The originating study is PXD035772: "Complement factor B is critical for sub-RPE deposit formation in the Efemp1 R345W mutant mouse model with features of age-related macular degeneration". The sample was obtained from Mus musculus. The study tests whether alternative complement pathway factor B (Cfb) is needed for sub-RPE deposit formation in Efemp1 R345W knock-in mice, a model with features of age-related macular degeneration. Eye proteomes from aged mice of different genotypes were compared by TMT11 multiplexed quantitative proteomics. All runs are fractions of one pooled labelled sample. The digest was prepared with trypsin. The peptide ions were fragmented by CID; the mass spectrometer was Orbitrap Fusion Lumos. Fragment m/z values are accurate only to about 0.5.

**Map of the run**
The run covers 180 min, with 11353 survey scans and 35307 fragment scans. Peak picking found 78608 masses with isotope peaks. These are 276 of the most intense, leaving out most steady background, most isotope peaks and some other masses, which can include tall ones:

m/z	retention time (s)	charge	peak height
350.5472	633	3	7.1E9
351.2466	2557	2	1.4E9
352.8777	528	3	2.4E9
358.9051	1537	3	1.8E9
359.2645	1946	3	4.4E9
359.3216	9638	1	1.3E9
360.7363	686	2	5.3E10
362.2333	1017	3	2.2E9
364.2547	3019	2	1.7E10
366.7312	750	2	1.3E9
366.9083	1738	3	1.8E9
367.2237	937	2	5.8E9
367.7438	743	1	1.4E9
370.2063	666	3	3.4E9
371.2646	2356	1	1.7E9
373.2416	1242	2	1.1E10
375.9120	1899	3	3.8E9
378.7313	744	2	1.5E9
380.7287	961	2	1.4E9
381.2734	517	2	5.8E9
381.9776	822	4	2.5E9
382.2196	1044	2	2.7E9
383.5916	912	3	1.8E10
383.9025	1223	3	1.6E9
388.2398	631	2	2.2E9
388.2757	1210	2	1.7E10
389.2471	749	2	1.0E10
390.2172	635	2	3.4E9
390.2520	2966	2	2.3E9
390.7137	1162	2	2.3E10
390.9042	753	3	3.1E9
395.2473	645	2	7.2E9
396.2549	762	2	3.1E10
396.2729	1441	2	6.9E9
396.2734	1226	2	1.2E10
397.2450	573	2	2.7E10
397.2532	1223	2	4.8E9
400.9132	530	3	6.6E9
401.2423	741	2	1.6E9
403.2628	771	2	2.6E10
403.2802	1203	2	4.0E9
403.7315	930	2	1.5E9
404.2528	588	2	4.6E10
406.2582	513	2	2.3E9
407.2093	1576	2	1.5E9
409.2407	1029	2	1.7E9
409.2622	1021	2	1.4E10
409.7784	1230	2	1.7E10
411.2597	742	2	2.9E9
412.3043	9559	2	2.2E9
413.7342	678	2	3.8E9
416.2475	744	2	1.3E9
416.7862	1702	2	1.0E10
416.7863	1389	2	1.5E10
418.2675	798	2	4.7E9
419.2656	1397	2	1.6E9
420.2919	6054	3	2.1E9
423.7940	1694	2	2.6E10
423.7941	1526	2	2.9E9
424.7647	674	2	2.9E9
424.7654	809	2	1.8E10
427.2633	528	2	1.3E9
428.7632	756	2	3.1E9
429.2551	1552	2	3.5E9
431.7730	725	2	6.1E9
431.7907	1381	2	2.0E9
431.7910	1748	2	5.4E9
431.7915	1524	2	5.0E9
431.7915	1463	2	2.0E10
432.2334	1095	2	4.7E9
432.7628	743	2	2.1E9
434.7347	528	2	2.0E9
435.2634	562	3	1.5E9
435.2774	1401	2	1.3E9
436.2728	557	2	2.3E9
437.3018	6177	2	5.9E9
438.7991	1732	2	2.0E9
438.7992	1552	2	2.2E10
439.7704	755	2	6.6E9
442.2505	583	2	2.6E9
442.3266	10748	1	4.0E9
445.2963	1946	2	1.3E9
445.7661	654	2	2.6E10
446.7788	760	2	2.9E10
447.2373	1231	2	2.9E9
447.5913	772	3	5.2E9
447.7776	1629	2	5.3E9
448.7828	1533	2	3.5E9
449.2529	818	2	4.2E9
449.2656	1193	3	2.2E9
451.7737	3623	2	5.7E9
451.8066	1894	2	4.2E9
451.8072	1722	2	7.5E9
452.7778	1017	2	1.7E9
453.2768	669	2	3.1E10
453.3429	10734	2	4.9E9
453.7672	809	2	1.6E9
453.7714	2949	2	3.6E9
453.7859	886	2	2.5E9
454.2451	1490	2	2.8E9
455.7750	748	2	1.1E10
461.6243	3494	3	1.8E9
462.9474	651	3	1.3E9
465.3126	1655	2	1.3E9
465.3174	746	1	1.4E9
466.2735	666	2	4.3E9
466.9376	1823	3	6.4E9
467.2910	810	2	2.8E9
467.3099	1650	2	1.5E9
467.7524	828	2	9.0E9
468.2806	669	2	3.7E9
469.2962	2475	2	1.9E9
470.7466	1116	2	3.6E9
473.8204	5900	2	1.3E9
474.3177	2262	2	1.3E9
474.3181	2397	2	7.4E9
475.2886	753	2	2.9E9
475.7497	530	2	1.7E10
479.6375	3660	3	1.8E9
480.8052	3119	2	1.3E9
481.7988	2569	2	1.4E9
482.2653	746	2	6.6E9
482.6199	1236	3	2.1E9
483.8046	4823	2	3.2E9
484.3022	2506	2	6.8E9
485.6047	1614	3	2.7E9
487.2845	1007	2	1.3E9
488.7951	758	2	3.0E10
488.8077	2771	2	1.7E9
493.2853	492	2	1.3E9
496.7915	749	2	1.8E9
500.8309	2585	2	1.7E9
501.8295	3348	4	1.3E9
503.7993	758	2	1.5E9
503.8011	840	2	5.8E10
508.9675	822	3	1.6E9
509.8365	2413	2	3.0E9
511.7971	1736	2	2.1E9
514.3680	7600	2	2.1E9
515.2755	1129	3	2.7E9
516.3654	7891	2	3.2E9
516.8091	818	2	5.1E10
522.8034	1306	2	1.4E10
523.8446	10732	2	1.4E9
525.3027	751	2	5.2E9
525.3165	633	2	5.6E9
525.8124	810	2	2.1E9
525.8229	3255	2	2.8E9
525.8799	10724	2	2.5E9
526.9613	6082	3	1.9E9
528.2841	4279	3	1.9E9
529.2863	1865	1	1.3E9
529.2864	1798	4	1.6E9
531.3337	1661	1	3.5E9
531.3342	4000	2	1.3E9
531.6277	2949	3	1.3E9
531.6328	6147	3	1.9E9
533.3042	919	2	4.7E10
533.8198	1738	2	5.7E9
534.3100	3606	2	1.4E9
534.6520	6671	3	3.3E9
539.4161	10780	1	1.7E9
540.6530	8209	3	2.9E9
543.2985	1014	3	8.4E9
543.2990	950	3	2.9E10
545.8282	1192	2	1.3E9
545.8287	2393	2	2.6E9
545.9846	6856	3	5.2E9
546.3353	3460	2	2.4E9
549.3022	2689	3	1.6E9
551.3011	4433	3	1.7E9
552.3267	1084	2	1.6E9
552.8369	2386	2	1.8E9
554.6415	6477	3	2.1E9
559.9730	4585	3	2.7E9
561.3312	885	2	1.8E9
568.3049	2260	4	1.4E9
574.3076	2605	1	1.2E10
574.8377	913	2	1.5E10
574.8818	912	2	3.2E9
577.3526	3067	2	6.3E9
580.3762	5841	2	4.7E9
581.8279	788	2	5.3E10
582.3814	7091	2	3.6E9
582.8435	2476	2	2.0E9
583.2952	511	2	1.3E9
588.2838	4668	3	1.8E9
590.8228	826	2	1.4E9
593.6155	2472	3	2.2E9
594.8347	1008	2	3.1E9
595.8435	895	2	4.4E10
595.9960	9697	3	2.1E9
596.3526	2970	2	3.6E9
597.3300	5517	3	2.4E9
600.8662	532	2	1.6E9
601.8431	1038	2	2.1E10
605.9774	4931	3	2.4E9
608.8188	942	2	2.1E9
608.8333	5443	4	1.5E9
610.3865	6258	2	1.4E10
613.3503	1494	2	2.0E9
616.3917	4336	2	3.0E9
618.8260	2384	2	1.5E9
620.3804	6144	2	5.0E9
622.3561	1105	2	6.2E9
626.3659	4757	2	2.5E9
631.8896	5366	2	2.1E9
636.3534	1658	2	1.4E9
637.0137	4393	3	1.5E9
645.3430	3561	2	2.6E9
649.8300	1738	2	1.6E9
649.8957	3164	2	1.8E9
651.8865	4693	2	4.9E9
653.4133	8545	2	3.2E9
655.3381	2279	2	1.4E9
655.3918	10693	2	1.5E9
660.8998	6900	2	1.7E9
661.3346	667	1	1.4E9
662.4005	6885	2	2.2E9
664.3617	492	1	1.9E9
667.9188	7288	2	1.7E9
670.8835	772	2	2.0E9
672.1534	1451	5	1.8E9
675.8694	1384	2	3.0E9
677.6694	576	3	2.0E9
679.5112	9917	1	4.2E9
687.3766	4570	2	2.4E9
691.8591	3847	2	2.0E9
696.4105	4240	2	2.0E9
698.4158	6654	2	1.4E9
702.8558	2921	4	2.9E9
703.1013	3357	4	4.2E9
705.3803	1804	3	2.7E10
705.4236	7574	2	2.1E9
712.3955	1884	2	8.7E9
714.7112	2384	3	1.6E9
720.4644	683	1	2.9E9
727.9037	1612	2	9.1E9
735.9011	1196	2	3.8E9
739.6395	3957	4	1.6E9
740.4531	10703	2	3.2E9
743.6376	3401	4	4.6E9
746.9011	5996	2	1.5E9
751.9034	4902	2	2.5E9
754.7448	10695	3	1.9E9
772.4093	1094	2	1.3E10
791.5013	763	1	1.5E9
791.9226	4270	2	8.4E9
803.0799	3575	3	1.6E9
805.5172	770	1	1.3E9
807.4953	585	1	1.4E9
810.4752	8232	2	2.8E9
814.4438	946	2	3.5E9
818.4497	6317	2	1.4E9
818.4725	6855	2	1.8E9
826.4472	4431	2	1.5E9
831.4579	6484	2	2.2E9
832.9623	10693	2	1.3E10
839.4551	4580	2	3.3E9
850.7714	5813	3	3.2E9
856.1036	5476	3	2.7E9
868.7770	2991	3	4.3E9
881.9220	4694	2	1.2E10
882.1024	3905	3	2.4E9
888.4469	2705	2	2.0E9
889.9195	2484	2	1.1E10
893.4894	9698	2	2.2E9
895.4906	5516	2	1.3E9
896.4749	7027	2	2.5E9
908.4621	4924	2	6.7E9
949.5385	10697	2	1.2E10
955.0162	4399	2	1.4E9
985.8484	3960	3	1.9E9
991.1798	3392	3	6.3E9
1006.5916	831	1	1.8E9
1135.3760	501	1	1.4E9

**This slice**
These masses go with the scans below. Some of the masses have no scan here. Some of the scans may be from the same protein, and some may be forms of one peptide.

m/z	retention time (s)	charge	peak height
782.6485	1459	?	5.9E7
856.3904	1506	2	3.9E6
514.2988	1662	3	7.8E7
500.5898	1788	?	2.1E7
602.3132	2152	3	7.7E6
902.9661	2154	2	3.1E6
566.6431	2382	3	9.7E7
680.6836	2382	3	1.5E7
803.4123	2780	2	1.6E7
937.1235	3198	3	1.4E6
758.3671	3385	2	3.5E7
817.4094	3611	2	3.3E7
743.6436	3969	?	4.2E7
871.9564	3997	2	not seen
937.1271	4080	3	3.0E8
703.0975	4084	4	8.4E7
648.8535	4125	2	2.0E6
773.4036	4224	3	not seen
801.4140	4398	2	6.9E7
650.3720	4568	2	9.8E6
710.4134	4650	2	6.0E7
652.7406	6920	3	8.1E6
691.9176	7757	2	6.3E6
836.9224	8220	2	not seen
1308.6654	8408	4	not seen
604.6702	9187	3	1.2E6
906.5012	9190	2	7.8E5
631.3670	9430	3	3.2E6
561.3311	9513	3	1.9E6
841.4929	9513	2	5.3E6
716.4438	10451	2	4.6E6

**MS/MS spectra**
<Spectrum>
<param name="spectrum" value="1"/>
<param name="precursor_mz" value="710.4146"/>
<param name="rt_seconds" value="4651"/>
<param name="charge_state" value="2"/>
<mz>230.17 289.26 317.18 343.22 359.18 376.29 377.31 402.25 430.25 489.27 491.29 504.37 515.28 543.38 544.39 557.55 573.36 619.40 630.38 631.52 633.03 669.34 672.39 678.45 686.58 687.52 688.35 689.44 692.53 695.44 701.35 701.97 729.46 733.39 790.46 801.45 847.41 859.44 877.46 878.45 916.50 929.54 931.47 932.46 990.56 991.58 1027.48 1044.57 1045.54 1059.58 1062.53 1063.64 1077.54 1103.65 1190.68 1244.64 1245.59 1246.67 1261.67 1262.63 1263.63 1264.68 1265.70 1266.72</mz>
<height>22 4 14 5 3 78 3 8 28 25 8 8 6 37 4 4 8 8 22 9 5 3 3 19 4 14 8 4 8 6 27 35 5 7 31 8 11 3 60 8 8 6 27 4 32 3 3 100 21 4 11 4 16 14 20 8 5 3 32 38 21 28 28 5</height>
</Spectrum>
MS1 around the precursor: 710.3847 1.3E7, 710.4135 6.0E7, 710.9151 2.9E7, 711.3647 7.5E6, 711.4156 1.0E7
Best match: [+229.1629]-SLLSGNQDK[+229.1629], near certain
Labelled peaks: a1 = 289.26, b1 = 317.18, y1-NH3 = 359.18, y1 = 376.29, y1 M+1 = 377.31, a2 = 402.25, b2 = 430.25, y2 = 491.29, a3 = 515.28, b3 = 543.38, b3 M+1 = 544.39, y3 = 619.40, b4 = 630.38, b4 M+1 = 631.52, b5-H2O = 669.34, b5 = 687.52, b5 M+1 = 688.35, p-H2O++ = 701.35, y4 = 733.39, y5 = 790.46, b6 = 801.45, y6-H2O = 859.44, y6 = 877.46, y6 M+1 = 878.45, b7 = 929.54, y7 = 990.56, y7 M+1 = 991.58, b8-NH3 = 1027.48, b8 = 1044.57, b8 M+1 = 1045.54, y8 = 1103.65

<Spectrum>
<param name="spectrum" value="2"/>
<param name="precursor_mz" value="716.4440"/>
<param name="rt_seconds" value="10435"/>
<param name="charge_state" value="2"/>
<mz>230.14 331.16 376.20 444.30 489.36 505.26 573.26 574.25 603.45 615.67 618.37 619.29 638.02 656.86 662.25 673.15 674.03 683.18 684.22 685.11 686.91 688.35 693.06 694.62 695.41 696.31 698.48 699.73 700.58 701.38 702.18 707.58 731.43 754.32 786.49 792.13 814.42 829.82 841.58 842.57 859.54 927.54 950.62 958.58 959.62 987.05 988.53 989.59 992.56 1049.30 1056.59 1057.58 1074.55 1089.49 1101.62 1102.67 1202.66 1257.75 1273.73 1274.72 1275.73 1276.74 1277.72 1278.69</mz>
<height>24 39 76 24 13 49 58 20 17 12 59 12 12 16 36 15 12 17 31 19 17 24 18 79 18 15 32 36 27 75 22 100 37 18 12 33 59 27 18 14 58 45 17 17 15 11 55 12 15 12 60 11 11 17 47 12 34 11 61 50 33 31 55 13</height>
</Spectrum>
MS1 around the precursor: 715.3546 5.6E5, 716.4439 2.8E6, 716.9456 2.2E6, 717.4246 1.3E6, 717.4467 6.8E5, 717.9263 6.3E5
Best match: [+229.1629]-TLQEILEK[+229.1629], likely; [+229.1629]-TLEQILEK[+229.1629], long shot
Labelled peaks, assuming the first: b1 = 331.16, y1 = 376.20, b2 = 444.30, y2 = 505.26, y3 = 618.37, y3 M+1 = 619.29, b4 = 701.38, b4 M+1 = 702.18, p-H2O++ = 707.58, y4 = 731.43, a5 = 786.49, b5 = 814.42, b6 = 927.54, y6 = 988.53, y6 M+1 = 989.59, b7 = 1056.59, b7 M+1 = 1057.58, y7 = 1101.62, y7 M+1 = 1102.67

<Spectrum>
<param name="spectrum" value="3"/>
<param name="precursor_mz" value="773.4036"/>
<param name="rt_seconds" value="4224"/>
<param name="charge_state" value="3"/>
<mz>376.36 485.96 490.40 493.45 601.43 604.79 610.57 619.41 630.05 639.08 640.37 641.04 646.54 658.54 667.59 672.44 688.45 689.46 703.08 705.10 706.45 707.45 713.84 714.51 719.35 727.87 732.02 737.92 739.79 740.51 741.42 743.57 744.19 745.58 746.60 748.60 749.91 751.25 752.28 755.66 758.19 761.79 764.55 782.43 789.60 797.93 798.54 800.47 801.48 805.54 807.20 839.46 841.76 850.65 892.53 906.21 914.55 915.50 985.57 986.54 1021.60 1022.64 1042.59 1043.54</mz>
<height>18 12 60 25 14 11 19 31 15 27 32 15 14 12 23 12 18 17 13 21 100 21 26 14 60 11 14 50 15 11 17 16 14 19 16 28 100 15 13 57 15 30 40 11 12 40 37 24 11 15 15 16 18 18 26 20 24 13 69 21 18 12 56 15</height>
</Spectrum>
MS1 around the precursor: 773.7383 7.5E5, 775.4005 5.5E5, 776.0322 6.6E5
Best match: [+229.1629]-VGTNAQNAGPSAESVSENK[+229.1629], near certain
Labelled peaks: y1 = 376.36, y2 = 490.40, b4 = 601.43, y3 = 619.41, y10++ = 639.08, b12-H2O++ = 640.37, y11++ = 667.59, b5 = 672.44, y4-H2O = 688.45, y12++ = 703.08, y4 = 706.45, y4 M+1 = 707.45, b13++ = 713.84, b6-H2O = 782.43, b15-H2O++ = 797.93, b6 = 800.47, b6 M+1 = 801.48, y5 = 805.54, b15++ = 807.20, b16++ or y15-H2O++ = 850.65, y6 = 892.53, b7 = 914.55, b7 M+1 = 915.50, b8 = 985.57, b8 M+1 = 986.54, y7 = 1021.60, y7 M+1 = 1022.64, b9 = 1042.59, b9 M+1 = 1043.54

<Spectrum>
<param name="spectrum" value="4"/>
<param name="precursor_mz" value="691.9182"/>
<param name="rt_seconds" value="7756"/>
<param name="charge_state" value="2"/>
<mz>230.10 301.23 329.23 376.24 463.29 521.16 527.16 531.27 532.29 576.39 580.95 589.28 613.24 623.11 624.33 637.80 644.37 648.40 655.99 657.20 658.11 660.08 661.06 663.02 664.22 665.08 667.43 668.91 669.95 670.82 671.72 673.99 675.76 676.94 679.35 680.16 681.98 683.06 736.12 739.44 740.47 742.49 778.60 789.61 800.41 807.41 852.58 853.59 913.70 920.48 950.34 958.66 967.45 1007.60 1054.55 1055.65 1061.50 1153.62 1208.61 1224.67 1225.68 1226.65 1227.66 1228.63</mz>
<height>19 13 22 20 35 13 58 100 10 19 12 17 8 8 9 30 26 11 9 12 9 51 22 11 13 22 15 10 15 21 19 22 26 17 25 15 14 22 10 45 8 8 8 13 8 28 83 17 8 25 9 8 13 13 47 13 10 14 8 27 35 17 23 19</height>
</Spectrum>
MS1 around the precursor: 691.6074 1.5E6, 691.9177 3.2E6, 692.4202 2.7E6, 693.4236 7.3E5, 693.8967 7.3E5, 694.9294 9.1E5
Best match: [+229.1629]-VSDIYLSK[+229.1629], near certain
Labelled peaks: a1 = 301.23, b1 = 329.23, y1 = 376.24, y2 = 463.29, b3 = 531.27, b3 M+1 = 532.29, y3 = 576.39, b4 = 644.37, p-H2O++ = 683.06, y4 = 739.44, y4 M+1 = 740.47, b5 = 807.41, y5 = 852.58, y5 M+1 = 853.59, b6 = 920.48, y6 = 967.45, b7 = 1007.60, y7 = 1054.55, y7 M+1 = 1055.65

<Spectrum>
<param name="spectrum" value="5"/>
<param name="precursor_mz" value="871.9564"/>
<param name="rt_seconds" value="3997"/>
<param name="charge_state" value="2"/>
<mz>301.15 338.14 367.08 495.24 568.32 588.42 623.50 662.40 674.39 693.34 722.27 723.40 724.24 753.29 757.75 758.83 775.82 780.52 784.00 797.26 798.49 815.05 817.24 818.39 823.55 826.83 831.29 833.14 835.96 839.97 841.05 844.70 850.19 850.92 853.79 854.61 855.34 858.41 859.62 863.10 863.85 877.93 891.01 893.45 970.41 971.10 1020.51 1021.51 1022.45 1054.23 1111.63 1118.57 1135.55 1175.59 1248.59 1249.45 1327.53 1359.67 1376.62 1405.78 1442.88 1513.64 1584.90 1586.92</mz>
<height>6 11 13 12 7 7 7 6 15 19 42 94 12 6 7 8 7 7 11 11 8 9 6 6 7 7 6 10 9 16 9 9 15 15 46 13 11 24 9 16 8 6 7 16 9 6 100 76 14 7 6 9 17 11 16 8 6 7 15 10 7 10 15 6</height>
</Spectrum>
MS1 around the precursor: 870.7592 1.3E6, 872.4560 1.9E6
Best match: [+229.1629]-HQLDGLQPGTEYR, near certain
Labelled peaks: y2 = 338.14, b1 = 367.08, b2 = 495.24, b9++ = 588.42, y6 = 722.27, b4 = 723.40, b4 M+1 = 724.24, b5 = 780.52, p-H2O++ = 863.10, b6 = 893.45, y9 = 1020.51, b8 = 1118.57, y10 = 1135.55, b9 = 1175.59, y11 = 1248.59, y11 M+1 = 1249.45, y12-NH3 = 1359.67, y12 = 1376.62, b11 = 1405.78

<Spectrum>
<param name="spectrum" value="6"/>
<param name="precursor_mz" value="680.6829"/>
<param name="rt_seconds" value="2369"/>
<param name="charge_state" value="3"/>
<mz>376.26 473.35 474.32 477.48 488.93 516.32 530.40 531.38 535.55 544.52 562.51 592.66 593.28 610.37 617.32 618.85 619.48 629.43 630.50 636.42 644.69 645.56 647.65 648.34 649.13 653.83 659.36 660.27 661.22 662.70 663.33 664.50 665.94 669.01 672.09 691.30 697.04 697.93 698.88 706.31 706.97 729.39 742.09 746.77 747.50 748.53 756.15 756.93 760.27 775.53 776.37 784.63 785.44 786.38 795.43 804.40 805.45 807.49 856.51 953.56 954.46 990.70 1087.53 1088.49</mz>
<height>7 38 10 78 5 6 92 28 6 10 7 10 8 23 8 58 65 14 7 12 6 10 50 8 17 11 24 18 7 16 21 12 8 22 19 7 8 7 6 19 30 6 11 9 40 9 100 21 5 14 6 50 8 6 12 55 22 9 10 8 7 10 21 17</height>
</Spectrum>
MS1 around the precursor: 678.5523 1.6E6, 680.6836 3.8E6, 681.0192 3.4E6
Best match: [+229.1629]-GNDGSSGP[+15.9949]P[+15.9949]GPP[+15.9949]GGVGPK[+229.1629], likely
Labelled peaks: y1 = 376.26, y2 = 473.35, y2 M+1 = 474.32, y8++ = 477.48, b3 = 516.32, y3 = 530.40, y3 M+1 = 531.38, b10++ = 544.52, y10++ = 562.51, b11++ = 592.66, y11++ = 618.85, y4 = 629.43, y4 M+1 = 630.50, y12++ = 647.65, b13-H2O++ = 669.01, b14++ = 706.31, b6-H2O = 729.39, b15++ = 756.15, b16-H2O++ = 775.53, b16++ = 784.63, b7 = 804.40, b7 M+1 = 805.45, y7 = 856.51, y8 = 953.56, b10 = 1087.53, b10 M+1 = 1088.49

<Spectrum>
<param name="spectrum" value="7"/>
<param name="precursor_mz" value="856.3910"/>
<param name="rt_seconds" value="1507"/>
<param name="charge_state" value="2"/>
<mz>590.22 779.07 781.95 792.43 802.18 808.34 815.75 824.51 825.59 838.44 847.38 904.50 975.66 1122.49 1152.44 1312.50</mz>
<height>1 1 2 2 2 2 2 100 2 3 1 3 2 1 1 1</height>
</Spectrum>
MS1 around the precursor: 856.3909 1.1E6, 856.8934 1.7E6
Best match: [+229.1629]-AVC[+57.0215]SQEAM[+15.9949]TGPC[+57.0215]R, very likely
Labelled peaks: y5 = 590.22, b6 = 904.50, b8 = 1122.49

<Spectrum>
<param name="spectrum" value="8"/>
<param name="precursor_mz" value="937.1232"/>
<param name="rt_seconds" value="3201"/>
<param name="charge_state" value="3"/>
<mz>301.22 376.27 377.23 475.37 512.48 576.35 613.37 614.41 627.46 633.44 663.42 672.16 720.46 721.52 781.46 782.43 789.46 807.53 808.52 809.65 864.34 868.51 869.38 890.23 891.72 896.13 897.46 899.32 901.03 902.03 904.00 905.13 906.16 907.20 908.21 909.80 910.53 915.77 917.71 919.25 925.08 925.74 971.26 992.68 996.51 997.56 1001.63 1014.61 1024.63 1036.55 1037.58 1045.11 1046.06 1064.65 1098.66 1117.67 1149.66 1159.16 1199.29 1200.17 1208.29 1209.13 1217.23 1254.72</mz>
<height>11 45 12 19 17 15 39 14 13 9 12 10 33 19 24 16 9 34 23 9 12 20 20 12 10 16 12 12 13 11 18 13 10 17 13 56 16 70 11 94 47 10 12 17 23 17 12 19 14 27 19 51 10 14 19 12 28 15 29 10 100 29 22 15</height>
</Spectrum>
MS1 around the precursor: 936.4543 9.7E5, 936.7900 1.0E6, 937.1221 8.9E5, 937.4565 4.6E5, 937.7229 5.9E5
Best match: [+229.1629]-APNTPASGAN[+0.9840]GDGSMSQTQSGSTVK[+229.1629], likely; [+229.1629]-APNTPASGANGDGSMSQ[+0.9840]TQSGSTVK[+229.1629], long shot
Labelled peaks, assuming the first: b1 = 301.22, y1 = 376.27, y1 M+1 = 377.23, y2 = 475.37, y3 = 576.35, b4 = 613.37, b4 M+1 = 614.41, b12-H2O++ = 633.44, y4 = 663.42, y5 = 720.46, y5 M+1 = 721.52, b6 = 781.46, b6 M+1 = 782.43, y6-H2O = 789.46, y6 = 807.53, y6 M+1 = 808.52, b7 = 868.51, b9 = 996.51, b9 M+1 = 997.56, y8 = 1036.55, y8 M+1 = 1037.58, b22++ = 1117.67, y22++ = 1149.66, b23-H2O++ = 1159.16

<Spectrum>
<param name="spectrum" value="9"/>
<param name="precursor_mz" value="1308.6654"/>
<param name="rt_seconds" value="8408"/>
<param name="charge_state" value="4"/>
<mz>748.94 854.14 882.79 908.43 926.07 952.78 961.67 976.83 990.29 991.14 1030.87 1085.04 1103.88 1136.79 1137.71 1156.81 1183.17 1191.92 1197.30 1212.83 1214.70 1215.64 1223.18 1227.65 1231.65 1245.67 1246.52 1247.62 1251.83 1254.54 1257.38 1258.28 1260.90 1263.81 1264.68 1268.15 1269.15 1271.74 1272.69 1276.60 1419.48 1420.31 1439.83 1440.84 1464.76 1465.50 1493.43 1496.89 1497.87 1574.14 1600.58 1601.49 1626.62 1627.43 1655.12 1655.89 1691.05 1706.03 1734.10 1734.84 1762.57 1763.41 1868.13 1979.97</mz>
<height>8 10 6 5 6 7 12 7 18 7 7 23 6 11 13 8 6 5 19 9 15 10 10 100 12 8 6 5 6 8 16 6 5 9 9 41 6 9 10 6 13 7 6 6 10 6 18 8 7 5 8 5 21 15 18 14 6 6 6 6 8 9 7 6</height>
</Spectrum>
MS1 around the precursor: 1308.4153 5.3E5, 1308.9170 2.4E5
Best match: K[+229.1629]LK[+229.1629]PESMYETWEDDLDGIHIVAFAEEADPDGYEFLETLK[+229.1629], long shot
Labelled peaks: y6-H2O = 961.67, y18++ = 1137.71, b28+++ = 1231.65, y8-NH3 or b7-H2O = 1254.54, b29+++ = 1263.81, y8 = 1271.74, b7 = 1272.69, y27++ = 1626.62, y28++ = 1691.05

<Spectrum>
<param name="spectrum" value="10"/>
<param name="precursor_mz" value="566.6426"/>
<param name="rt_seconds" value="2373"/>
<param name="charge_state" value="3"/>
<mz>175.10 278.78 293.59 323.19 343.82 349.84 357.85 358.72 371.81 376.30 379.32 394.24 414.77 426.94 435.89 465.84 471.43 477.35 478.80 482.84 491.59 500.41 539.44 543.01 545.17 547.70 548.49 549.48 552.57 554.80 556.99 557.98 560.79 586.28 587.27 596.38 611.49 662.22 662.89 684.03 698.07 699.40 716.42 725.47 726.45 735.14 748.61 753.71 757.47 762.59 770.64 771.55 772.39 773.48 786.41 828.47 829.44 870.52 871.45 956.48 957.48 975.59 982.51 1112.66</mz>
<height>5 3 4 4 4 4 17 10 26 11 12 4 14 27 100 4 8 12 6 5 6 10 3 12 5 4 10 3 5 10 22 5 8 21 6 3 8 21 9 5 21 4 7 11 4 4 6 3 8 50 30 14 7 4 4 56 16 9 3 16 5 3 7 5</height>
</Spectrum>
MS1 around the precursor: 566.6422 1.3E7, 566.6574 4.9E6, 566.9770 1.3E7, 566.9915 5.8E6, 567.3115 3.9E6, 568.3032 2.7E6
Best match: [+229.1629]-GLRGEP[+15.9949]GSLPNAER, likely
Labelled peaks: y1 = 175.10, b3++ = 278.78, b5++ = 371.81, y13+++ or y4-H2O = 471.43, y9++ = 478.80, b8++ = 500.41, b3-NH3 = 539.44, b9++ = 556.99, y5 = 586.28, y5 M+1 = 587.27, b11++ = 662.22, b12++ = 698.07, y6 = 699.40, b5-NH3 = 725.47, b5-NH3 M+1 = 726.45, b13++ = 762.59, y7 = 786.41, y9 = 956.48, y9 M+1 = 957.48, b9 = 1112.66

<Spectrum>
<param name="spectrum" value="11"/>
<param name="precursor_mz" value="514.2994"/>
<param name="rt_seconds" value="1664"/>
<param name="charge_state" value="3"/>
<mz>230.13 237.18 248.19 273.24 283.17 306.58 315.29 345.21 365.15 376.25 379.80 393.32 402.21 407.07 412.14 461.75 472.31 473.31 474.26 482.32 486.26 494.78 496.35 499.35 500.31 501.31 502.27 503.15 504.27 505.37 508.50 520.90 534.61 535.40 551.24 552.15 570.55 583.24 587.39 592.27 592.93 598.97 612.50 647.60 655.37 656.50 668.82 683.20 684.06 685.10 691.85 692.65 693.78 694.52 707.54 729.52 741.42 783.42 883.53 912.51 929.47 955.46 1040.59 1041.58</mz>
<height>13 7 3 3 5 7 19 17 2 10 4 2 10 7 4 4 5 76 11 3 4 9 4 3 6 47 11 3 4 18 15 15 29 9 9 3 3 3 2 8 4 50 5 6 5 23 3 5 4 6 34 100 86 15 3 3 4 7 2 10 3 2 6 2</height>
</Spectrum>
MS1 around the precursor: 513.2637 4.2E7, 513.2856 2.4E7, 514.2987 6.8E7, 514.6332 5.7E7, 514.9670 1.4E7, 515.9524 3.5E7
Best match: [+229.1629]-DGVPGQERPK[+229.1629], near certain
Labelled peaks: y2++ = 237.18, y3++ or y6+++ = 315.29, b1 = 345.21, y1 = 376.25, b2 = 402.21, y6++ = 472.31, y2 = 473.31, y2 M+1 = 474.26, b3 = 501.31, b3 M+1 = 502.27, p-H2O+++ = 508.50, y7++ = 520.90, b8++ = 534.61, y9++ = 598.97, b5 = 655.37, y4-NH3 = 741.42, b6 = 783.42, b7 = 912.51, y7 = 1040.59, y7 M+1 = 1041.58

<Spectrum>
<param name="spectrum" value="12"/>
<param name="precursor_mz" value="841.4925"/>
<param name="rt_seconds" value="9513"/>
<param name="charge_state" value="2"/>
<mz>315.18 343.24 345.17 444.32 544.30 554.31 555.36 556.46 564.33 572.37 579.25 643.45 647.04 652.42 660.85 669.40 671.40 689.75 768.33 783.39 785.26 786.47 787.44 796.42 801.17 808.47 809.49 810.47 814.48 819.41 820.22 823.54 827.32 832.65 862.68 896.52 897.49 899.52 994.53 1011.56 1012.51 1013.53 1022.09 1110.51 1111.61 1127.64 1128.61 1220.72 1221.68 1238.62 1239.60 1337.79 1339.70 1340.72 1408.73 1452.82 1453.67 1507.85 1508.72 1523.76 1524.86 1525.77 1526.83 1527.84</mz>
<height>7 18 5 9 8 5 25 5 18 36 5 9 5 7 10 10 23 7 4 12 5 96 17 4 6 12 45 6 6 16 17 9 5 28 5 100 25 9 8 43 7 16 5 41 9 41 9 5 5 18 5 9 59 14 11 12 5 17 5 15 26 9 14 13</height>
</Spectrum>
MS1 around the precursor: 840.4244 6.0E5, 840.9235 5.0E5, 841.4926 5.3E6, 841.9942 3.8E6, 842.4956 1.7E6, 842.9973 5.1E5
Best match: [+229.1629]-LTQVDLNNPIAVR, near certain
Labelled peaks: a1 = 315.18, b1 = 343.24, y3 = 345.17, b2 = 444.32, a3 = 544.30, b3-H2O = 554.31, y5 or b3-NH3 = 555.36, b3 = 572.37, a4 = 643.45, y6-NH3 = 652.42, y6 = 669.40, b4 = 671.40, b5-H2O = 768.33, y7 = 783.39, b5 = 786.47, b5 M+1 = 787.44, p-H2O++ = 832.65, y8 = 896.52, y8 M+1 = 897.49, b6 = 899.52, y9-NH3 = 994.53, y9 = 1011.56, y9 M+1 = 1012.51, b7 = 1013.53, y10 = 1110.51, y10 M+1 = 1111.61, b8 = 1127.64, b8 M+1 = 1128.61, y11-H2O = 1220.72, y11 = 1238.62, y11 M+1 = 1239.60, b10 = 1337.79, y12 = 1339.70, y12 M+1 = 1340.72, b11 = 1408.73, b12 = 1507.85, b12 M+1 = 1508.72

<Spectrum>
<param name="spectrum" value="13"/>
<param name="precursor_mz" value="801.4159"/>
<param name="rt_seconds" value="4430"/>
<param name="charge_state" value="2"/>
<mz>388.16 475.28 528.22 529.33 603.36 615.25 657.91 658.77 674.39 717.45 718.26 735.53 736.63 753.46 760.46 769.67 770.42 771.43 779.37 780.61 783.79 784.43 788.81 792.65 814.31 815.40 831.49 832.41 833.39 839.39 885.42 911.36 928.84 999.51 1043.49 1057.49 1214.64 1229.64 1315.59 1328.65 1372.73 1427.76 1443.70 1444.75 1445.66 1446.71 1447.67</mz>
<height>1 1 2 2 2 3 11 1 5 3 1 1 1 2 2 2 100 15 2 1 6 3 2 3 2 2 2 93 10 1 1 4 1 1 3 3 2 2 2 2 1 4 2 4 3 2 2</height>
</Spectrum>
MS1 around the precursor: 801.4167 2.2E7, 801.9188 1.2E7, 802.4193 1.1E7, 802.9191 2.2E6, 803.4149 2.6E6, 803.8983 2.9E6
Best match: [+229.1629]-GTSQNDPNWVVR, near certain
Labelled peaks: b3 = 475.28, b4 = 603.36, b5 = 717.45, b5 M+1 = 718.26, y6 = 770.42, y6 M+1 = 771.43, p-H2O++ = 792.65, b6 = 832.41, b6 M+1 = 833.39, b7-H2O = 911.36, b8 = 1043.49, b10 = 1328.65, b11 = 1427.76

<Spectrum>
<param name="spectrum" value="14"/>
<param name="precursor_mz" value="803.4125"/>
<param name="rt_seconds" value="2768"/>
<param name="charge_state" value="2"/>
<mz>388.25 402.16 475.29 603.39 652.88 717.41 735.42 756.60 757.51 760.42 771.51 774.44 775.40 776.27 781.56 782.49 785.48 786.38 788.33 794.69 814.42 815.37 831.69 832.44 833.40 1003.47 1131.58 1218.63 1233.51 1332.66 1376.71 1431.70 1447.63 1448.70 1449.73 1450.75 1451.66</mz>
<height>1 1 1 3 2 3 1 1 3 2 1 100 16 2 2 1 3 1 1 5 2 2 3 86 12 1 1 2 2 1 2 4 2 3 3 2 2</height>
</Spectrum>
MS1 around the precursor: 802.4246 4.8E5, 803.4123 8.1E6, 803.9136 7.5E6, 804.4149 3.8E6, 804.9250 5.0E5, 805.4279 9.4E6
Against scan 13, the neutral mass is about 3.99 Da heavier. Recurring here: scan 13's b3, b4, b5 and b6. Moved by the same mass: scan 13's b10 to 1332.66, b11 to 1431.70, y6 to 774.44.
Best match: [+229.1629]-GTSQNDPNW[+3.9949]VVR, very likely
Labelled peaks: b2 = 388.25, b3 = 475.29, b4 = 603.39, b5 = 717.41, y6-NH3 = 757.51, y6 = 774.44, y6 M+1 = 775.40, b6-H2O = 814.42, b6-NH3 = 815.37, b6 = 832.44, b6 M+1 = 833.40, b10 = 1332.66, b11 = 1431.70

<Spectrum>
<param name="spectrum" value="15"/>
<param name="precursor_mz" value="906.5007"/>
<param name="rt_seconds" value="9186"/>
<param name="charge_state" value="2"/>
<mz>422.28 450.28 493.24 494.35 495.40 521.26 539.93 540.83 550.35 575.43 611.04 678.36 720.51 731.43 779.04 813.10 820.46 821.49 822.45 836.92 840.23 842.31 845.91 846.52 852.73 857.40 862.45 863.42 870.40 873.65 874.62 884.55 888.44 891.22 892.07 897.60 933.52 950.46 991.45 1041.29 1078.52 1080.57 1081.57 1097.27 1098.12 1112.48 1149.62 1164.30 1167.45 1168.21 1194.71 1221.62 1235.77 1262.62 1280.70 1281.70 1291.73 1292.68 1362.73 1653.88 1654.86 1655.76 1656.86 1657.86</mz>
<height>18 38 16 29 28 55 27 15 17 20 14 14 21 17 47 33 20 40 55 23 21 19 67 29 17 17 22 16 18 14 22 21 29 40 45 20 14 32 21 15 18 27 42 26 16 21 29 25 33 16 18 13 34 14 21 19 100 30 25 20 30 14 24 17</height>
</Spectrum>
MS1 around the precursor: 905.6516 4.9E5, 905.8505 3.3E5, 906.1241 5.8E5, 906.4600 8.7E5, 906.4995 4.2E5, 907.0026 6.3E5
Best match: [+229.1629]-GYAPLMETGLSSK[+229.1629], near certain
Labelled peaks: a2 = 422.28, b2 = 450.28, a3 = 493.24, b3 = 521.26, y3 = 550.35, y5 = 720.51, b5 = 731.43, y6 = 821.49, b6 = 862.45, b6 M+1 = 863.42, p-H2O++ = 897.60, y7-NH3 = 933.52, y7 = 950.46, b7 = 991.45, y8 = 1081.57, b9 = 1149.62, y9 = 1194.71, b10 = 1262.62, y10 = 1291.73, y10 M+1 = 1292.68, y11 = 1362.73

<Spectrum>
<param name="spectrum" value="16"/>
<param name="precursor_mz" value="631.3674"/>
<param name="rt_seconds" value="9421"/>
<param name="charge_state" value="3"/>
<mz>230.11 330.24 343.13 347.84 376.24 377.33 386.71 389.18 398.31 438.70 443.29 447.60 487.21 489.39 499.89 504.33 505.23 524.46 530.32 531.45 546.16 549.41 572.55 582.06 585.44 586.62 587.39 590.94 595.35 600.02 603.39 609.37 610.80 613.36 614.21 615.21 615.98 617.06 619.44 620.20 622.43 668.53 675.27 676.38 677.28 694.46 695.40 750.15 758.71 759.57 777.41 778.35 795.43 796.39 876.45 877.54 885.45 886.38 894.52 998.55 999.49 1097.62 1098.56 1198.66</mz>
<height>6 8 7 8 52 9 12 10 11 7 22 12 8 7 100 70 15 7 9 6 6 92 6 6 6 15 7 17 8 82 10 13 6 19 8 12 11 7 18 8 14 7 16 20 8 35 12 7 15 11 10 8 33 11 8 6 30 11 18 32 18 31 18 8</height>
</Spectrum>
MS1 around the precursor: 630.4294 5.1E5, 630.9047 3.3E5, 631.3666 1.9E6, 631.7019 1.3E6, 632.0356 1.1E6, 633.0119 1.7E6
Best match: [+229.1629]-TSQEPLIVTW[+3.9949]QK[+229.1629], very likely
Labelled peaks: y3++ = 347.84, y1 = 376.24, y1 M+1 = 377.33, b5++ = 386.71, y4++ = 398.31, b6++ = 443.29, y2-NH3 = 487.21, b7++ = 499.89, y2 = 504.33, y2 M+1 = 505.23, b3 = 546.16, b8++ = 549.41, b9-H2O++ = 590.94, b9++ = 600.02, y8++ = 609.37, b4 = 675.27, y3-H2O = 676.38, y3-H2O M+1 = 677.28, y3 = 694.46, y3 M+1 = 695.40, y4-H2O = 777.41, y4 = 795.43, y4 M+1 = 796.39, y5-H2O = 876.45, b6 = 885.45, b6 M+1 = 886.38, y5 = 894.52, b7 = 998.55, b7 M+1 = 999.49, b8 = 1097.62, b8 M+1 = 1098.56, b9 = 1198.66

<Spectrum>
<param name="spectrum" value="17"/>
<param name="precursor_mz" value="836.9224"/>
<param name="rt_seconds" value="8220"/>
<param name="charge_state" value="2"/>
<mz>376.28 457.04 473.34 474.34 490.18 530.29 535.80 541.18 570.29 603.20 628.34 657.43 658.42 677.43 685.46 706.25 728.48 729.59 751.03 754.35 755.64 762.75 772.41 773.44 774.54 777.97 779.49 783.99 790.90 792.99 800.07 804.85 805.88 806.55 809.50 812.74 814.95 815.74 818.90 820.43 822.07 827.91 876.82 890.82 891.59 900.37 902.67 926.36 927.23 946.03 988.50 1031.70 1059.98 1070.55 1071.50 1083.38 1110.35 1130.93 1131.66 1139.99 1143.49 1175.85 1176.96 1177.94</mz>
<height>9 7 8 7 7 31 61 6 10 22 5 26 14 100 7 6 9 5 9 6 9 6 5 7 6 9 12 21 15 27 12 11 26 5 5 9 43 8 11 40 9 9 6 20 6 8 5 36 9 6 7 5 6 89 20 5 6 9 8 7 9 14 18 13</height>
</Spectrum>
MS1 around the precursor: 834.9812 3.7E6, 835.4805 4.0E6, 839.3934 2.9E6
Best match: unknown

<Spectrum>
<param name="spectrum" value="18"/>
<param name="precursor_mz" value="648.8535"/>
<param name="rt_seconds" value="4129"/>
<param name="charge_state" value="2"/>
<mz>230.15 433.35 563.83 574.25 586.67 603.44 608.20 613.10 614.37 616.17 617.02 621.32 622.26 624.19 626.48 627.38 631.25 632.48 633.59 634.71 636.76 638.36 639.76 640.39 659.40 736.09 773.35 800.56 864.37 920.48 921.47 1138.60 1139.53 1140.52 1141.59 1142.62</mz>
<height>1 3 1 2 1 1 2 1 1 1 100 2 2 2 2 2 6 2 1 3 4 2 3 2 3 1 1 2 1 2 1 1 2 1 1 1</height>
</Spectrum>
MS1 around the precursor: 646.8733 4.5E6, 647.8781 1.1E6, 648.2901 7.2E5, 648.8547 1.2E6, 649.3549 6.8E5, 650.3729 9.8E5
Best match: [+229.1629]-M[+15.9949]FNPEGK[+229.1629], very likely
Labelled peaks: y2 = 433.35, b3-NH3 = 621.32, b3 = 638.36, p-H2O++ = 639.76, y4 = 659.40, b5 = 864.37

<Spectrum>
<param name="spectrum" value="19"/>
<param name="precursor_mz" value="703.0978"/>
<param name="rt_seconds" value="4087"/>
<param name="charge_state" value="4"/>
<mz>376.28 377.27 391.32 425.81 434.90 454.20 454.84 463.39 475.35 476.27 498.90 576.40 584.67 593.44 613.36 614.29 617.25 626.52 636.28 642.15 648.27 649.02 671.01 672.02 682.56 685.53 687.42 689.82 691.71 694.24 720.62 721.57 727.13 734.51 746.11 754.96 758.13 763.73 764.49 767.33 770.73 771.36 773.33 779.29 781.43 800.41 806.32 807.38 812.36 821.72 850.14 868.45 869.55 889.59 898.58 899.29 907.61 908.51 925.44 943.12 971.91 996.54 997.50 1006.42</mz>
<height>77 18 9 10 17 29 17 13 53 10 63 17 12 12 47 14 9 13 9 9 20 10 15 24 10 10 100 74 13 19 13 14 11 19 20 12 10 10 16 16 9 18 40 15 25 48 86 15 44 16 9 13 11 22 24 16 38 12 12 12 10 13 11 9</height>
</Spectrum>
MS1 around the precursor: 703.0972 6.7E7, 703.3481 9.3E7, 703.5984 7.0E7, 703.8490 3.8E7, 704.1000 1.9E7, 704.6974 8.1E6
Best match: [+229.1629]-APNTPASGAN[+0.9840]GDGSMSQTQSGSTVK[+229.1629], very likely
Labelled peaks: y1 = 376.28, y1 M+1 = 377.27, y2 = 475.35, y2 M+1 = 476.27, b9++ = 498.90, y3 = 576.40, b4 = 613.36, b4 M+1 = 614.29, y10++ = 626.52, b13++ = 671.01, b6 = 781.43, y15++ = 850.14, b7 = 868.45, y16++ = 907.61, b8 = 925.44, y17++ = 943.12, b9 = 996.54

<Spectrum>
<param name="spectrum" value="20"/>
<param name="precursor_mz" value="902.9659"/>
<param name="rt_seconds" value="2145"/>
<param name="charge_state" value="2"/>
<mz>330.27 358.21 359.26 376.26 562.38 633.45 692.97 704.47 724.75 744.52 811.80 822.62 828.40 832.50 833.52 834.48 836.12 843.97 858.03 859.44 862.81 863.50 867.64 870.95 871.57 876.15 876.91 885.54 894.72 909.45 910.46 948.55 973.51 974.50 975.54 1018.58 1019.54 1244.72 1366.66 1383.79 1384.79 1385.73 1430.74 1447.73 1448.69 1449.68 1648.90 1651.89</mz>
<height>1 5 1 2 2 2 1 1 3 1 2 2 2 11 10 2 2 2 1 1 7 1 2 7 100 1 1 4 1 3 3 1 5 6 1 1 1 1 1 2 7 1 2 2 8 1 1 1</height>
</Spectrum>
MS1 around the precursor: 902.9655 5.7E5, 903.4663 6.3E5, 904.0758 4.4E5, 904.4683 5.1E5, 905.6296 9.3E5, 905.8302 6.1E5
Best match: [+229.1629]-QPM[+15.9949]NAADGAAAGEK[+229.1629], very likely
Labelled peaks: a1 = 330.27, b1 = 358.21, y1 = 376.26, y3 = 562.38, y5 = 704.47, y7 = 832.50, b7 = 973.51, y13-NH3 = 1430.74, y13 = 1447.73

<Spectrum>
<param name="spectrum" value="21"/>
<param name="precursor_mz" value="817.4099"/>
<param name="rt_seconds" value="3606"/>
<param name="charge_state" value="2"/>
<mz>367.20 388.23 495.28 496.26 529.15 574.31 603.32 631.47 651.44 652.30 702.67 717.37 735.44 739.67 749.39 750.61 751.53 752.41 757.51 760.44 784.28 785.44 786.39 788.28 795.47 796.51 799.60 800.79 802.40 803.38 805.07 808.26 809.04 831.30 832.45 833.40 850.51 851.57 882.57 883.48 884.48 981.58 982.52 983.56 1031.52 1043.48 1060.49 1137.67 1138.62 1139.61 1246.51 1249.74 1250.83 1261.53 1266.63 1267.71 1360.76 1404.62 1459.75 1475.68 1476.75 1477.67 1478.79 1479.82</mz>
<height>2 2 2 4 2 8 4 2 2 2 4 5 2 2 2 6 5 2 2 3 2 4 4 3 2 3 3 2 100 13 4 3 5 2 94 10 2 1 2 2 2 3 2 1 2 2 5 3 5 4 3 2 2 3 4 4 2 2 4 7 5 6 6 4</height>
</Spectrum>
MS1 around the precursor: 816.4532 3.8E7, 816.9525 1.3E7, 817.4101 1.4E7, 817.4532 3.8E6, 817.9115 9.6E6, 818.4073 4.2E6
Compared with scan 13, the neutral mass is about 31.99 Da heavier. Shared peaks include that scan's b4, b5, b6 and b8. Moved by the same mass: that scan's b11 to 1459.75, y6 to 802.40.
Best match: [+229.1629]-GTSQNDPNW[+31.9898]VVR, very likely
Labelled peaks: b2 = 388.23, y4-NH3 = 574.31, b4 = 603.32, b5 = 717.37, y6-NH3 = 785.44, y6 = 802.40, y6 M+1 = 803.38, b6 = 832.45, b6 M+1 = 833.40, b8 = 1043.48, y10 = 1246.51, b9 = 1261.53, b11 = 1459.75

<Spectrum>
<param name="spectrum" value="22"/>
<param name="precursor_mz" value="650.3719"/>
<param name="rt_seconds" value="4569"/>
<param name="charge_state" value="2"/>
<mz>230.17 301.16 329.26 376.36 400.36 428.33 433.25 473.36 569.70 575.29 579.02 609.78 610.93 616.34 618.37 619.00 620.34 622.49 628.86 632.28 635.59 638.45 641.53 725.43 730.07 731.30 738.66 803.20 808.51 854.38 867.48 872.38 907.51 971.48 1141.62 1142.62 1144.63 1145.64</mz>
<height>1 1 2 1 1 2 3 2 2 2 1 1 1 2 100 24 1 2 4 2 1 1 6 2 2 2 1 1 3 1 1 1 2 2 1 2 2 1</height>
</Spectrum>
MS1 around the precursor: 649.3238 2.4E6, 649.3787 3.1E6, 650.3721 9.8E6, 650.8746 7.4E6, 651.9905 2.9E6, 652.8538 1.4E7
Best match: [+229.1629]-VVM[+15.9949]YEGK[+229.1629], very likely
Labelled peaks: b1 = 329.26, y2 = 433.25, p-H2O++ = 641.53, b5 = 867.48, b6-NH3 = 907.51, y6 = 971.48

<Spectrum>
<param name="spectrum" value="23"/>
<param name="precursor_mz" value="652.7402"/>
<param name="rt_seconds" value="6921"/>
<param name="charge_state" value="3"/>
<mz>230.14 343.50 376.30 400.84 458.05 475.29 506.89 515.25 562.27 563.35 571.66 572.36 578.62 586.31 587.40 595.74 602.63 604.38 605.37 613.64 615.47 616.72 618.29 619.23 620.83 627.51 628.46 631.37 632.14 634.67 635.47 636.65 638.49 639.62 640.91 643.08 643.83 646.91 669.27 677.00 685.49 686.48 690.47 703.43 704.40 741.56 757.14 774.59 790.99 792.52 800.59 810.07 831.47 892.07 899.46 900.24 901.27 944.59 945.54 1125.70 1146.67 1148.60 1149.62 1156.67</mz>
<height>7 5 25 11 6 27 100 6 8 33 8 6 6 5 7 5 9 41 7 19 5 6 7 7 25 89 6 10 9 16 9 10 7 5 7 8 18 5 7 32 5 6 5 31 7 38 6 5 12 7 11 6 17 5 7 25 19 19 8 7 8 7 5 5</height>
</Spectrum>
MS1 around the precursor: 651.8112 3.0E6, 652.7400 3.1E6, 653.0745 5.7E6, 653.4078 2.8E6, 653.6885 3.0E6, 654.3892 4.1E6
Best match: [+229.1629]-K[+229.1629]VNPDLQVEVK[+229.1629], near certain
Labelled peaks: y1 = 376.30, b3++ = 400.84, y2 = 475.29, b5++ = 506.89, b6++ = 563.35, y3-H2O = 586.31, b1 = 587.40, y3 = 604.38, y3 M+1 = 605.37, b7++ = 627.51, b8++ = 677.00, b2 = 686.48, y4 = 703.43, y4 M+1 = 704.40, b9++ = 741.56, b10++ = 790.99, b3 = 800.59, y5 = 831.47, y6 = 944.59, y6 M+1 = 945.54, b6 = 1125.70, y8 = 1156.67

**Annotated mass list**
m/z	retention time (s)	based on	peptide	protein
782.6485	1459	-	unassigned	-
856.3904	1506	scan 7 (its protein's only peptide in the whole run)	[+229.1629]-AVC[+57.0215]SQEAM[+15.9949]TGPC[+57.0215]R	Cdebp (rests on one peptide)
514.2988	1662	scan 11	[+229.1629]-DGVPGQERPK[+229.1629]	Map4
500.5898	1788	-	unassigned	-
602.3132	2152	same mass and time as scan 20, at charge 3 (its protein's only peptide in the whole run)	[+229.1629]-QPM[+15.9949]NAADGAAAGEK[+229.1629]	Slc3a2 (rests on one peptide)
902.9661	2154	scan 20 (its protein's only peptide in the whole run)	[+229.1629]-QPM[+15.9949]NAADGAAAGEK[+229.1629]	Slc3a2 (rests on one peptide)
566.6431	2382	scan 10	[+229.1629]-GLRGEP[+15.9949]GSLPNAER (uncertain)	Col7a1, if the peptide is right
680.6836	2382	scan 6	[+229.1629]-GNDGSSGP[+15.9949]P[+15.9949]GPP[+15.9949]GGVGPK[+229.1629] (uncertain)	Col7a1, if the peptide is right
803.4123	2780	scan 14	[+229.1629]-GTSQNDPNW[+3.9949]VVR	Thbs1
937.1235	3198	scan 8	[+229.1629]-APNTPASGAN[+0.9840]GDGSMSQTQSGSTVK[+229.1629] (site uncertain)	Protease 1 (P15636) of Achromobacter lyticus, a contaminant
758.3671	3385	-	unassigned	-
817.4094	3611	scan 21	[+229.1629]-GTSQNDPNW[+31.9898]VVR	Thbs1
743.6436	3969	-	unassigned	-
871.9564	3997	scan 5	[+229.1629]-HQLDGLQPGTEYR	Col7a1
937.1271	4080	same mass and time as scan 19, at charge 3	[+229.1629]-APNTPASGAN[+0.9840]GDGSMSQTQSGSTVK[+229.1629]	Protease 1 (P15636) of Achromobacter lyticus, a contaminant
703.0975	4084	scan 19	[+229.1629]-APNTPASGAN[+0.9840]GDGSMSQTQSGSTVK[+229.1629]	Protease 1 (P15636) of Achromobacter lyticus, a contaminant
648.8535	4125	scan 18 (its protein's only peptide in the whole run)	[+229.1629]-M[+15.9949]FNPEGK[+229.1629]	Gtf3c4 (rests on one peptide)
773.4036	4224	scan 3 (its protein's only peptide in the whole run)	[+229.1629]-VGTNAQNAGPSAESVSENK[+229.1629]	Rc3h2 (rests on one peptide)
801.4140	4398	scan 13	[+229.1629]-GTSQNDPNWVVR	Thbs1
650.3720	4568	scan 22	[+229.1629]-VVM[+15.9949]YEGK[+229.1629]	Thbs1
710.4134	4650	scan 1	[+229.1629]-SLLSGNQDK[+229.1629]	Map4
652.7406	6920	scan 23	[+229.1629]-K[+229.1629]VNPDLQVEVK[+229.1629]	Zfr
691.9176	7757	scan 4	[+229.1629]-VSDIYLSK[+229.1629]	Hectd4
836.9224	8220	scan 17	unassigned	-
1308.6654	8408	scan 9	K[+229.1629]LK[+229.1629]PESMYETWEDDLDGIHIVAFAEEADPDGYEFLETLK[+229.1629] (only a guess)	Casq1, if the peptide is right
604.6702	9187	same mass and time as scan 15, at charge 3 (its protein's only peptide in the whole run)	[+229.1629]-GYAPLMETGLSSK[+229.1629]	Dct (rests on one peptide)
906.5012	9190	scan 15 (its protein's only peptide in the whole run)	[+229.1629]-GYAPLMETGLSSK[+229.1629]	Dct (rests on one peptide)
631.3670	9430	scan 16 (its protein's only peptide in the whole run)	[+229.1629]-TSQEPLIVTW[+3.9949]QK[+229.1629]	Cd200 (rests on one peptide)
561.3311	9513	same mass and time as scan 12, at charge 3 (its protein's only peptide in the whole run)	[+229.1629]-LTQVDLNNPIAVR	Naalad2 (rests on one peptide)
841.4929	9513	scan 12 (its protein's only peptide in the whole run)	[+229.1629]-LTQVDLNNPIAVR	Naalad2 (rests on one peptide)
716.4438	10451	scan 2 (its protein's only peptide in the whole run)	[+229.1629]-TLQEILEK[+229.1629] (uncertain)	Ccdc171, if the peptide is right (rests on one peptide)

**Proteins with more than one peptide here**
- Scans 1 and 11: 2 peptides of Microtubule-associated protein (Map4, A0A0G2JFH2). These scans cover residues 231-239 and 801-810 of its 1441 residues.
- Scans 13, 14, 21 and 22: 2 peptides of Thrombospondin-1 (Thbs1, P35441). These scans cover residues 969-980 and 1123-1129 of its 1170 residues.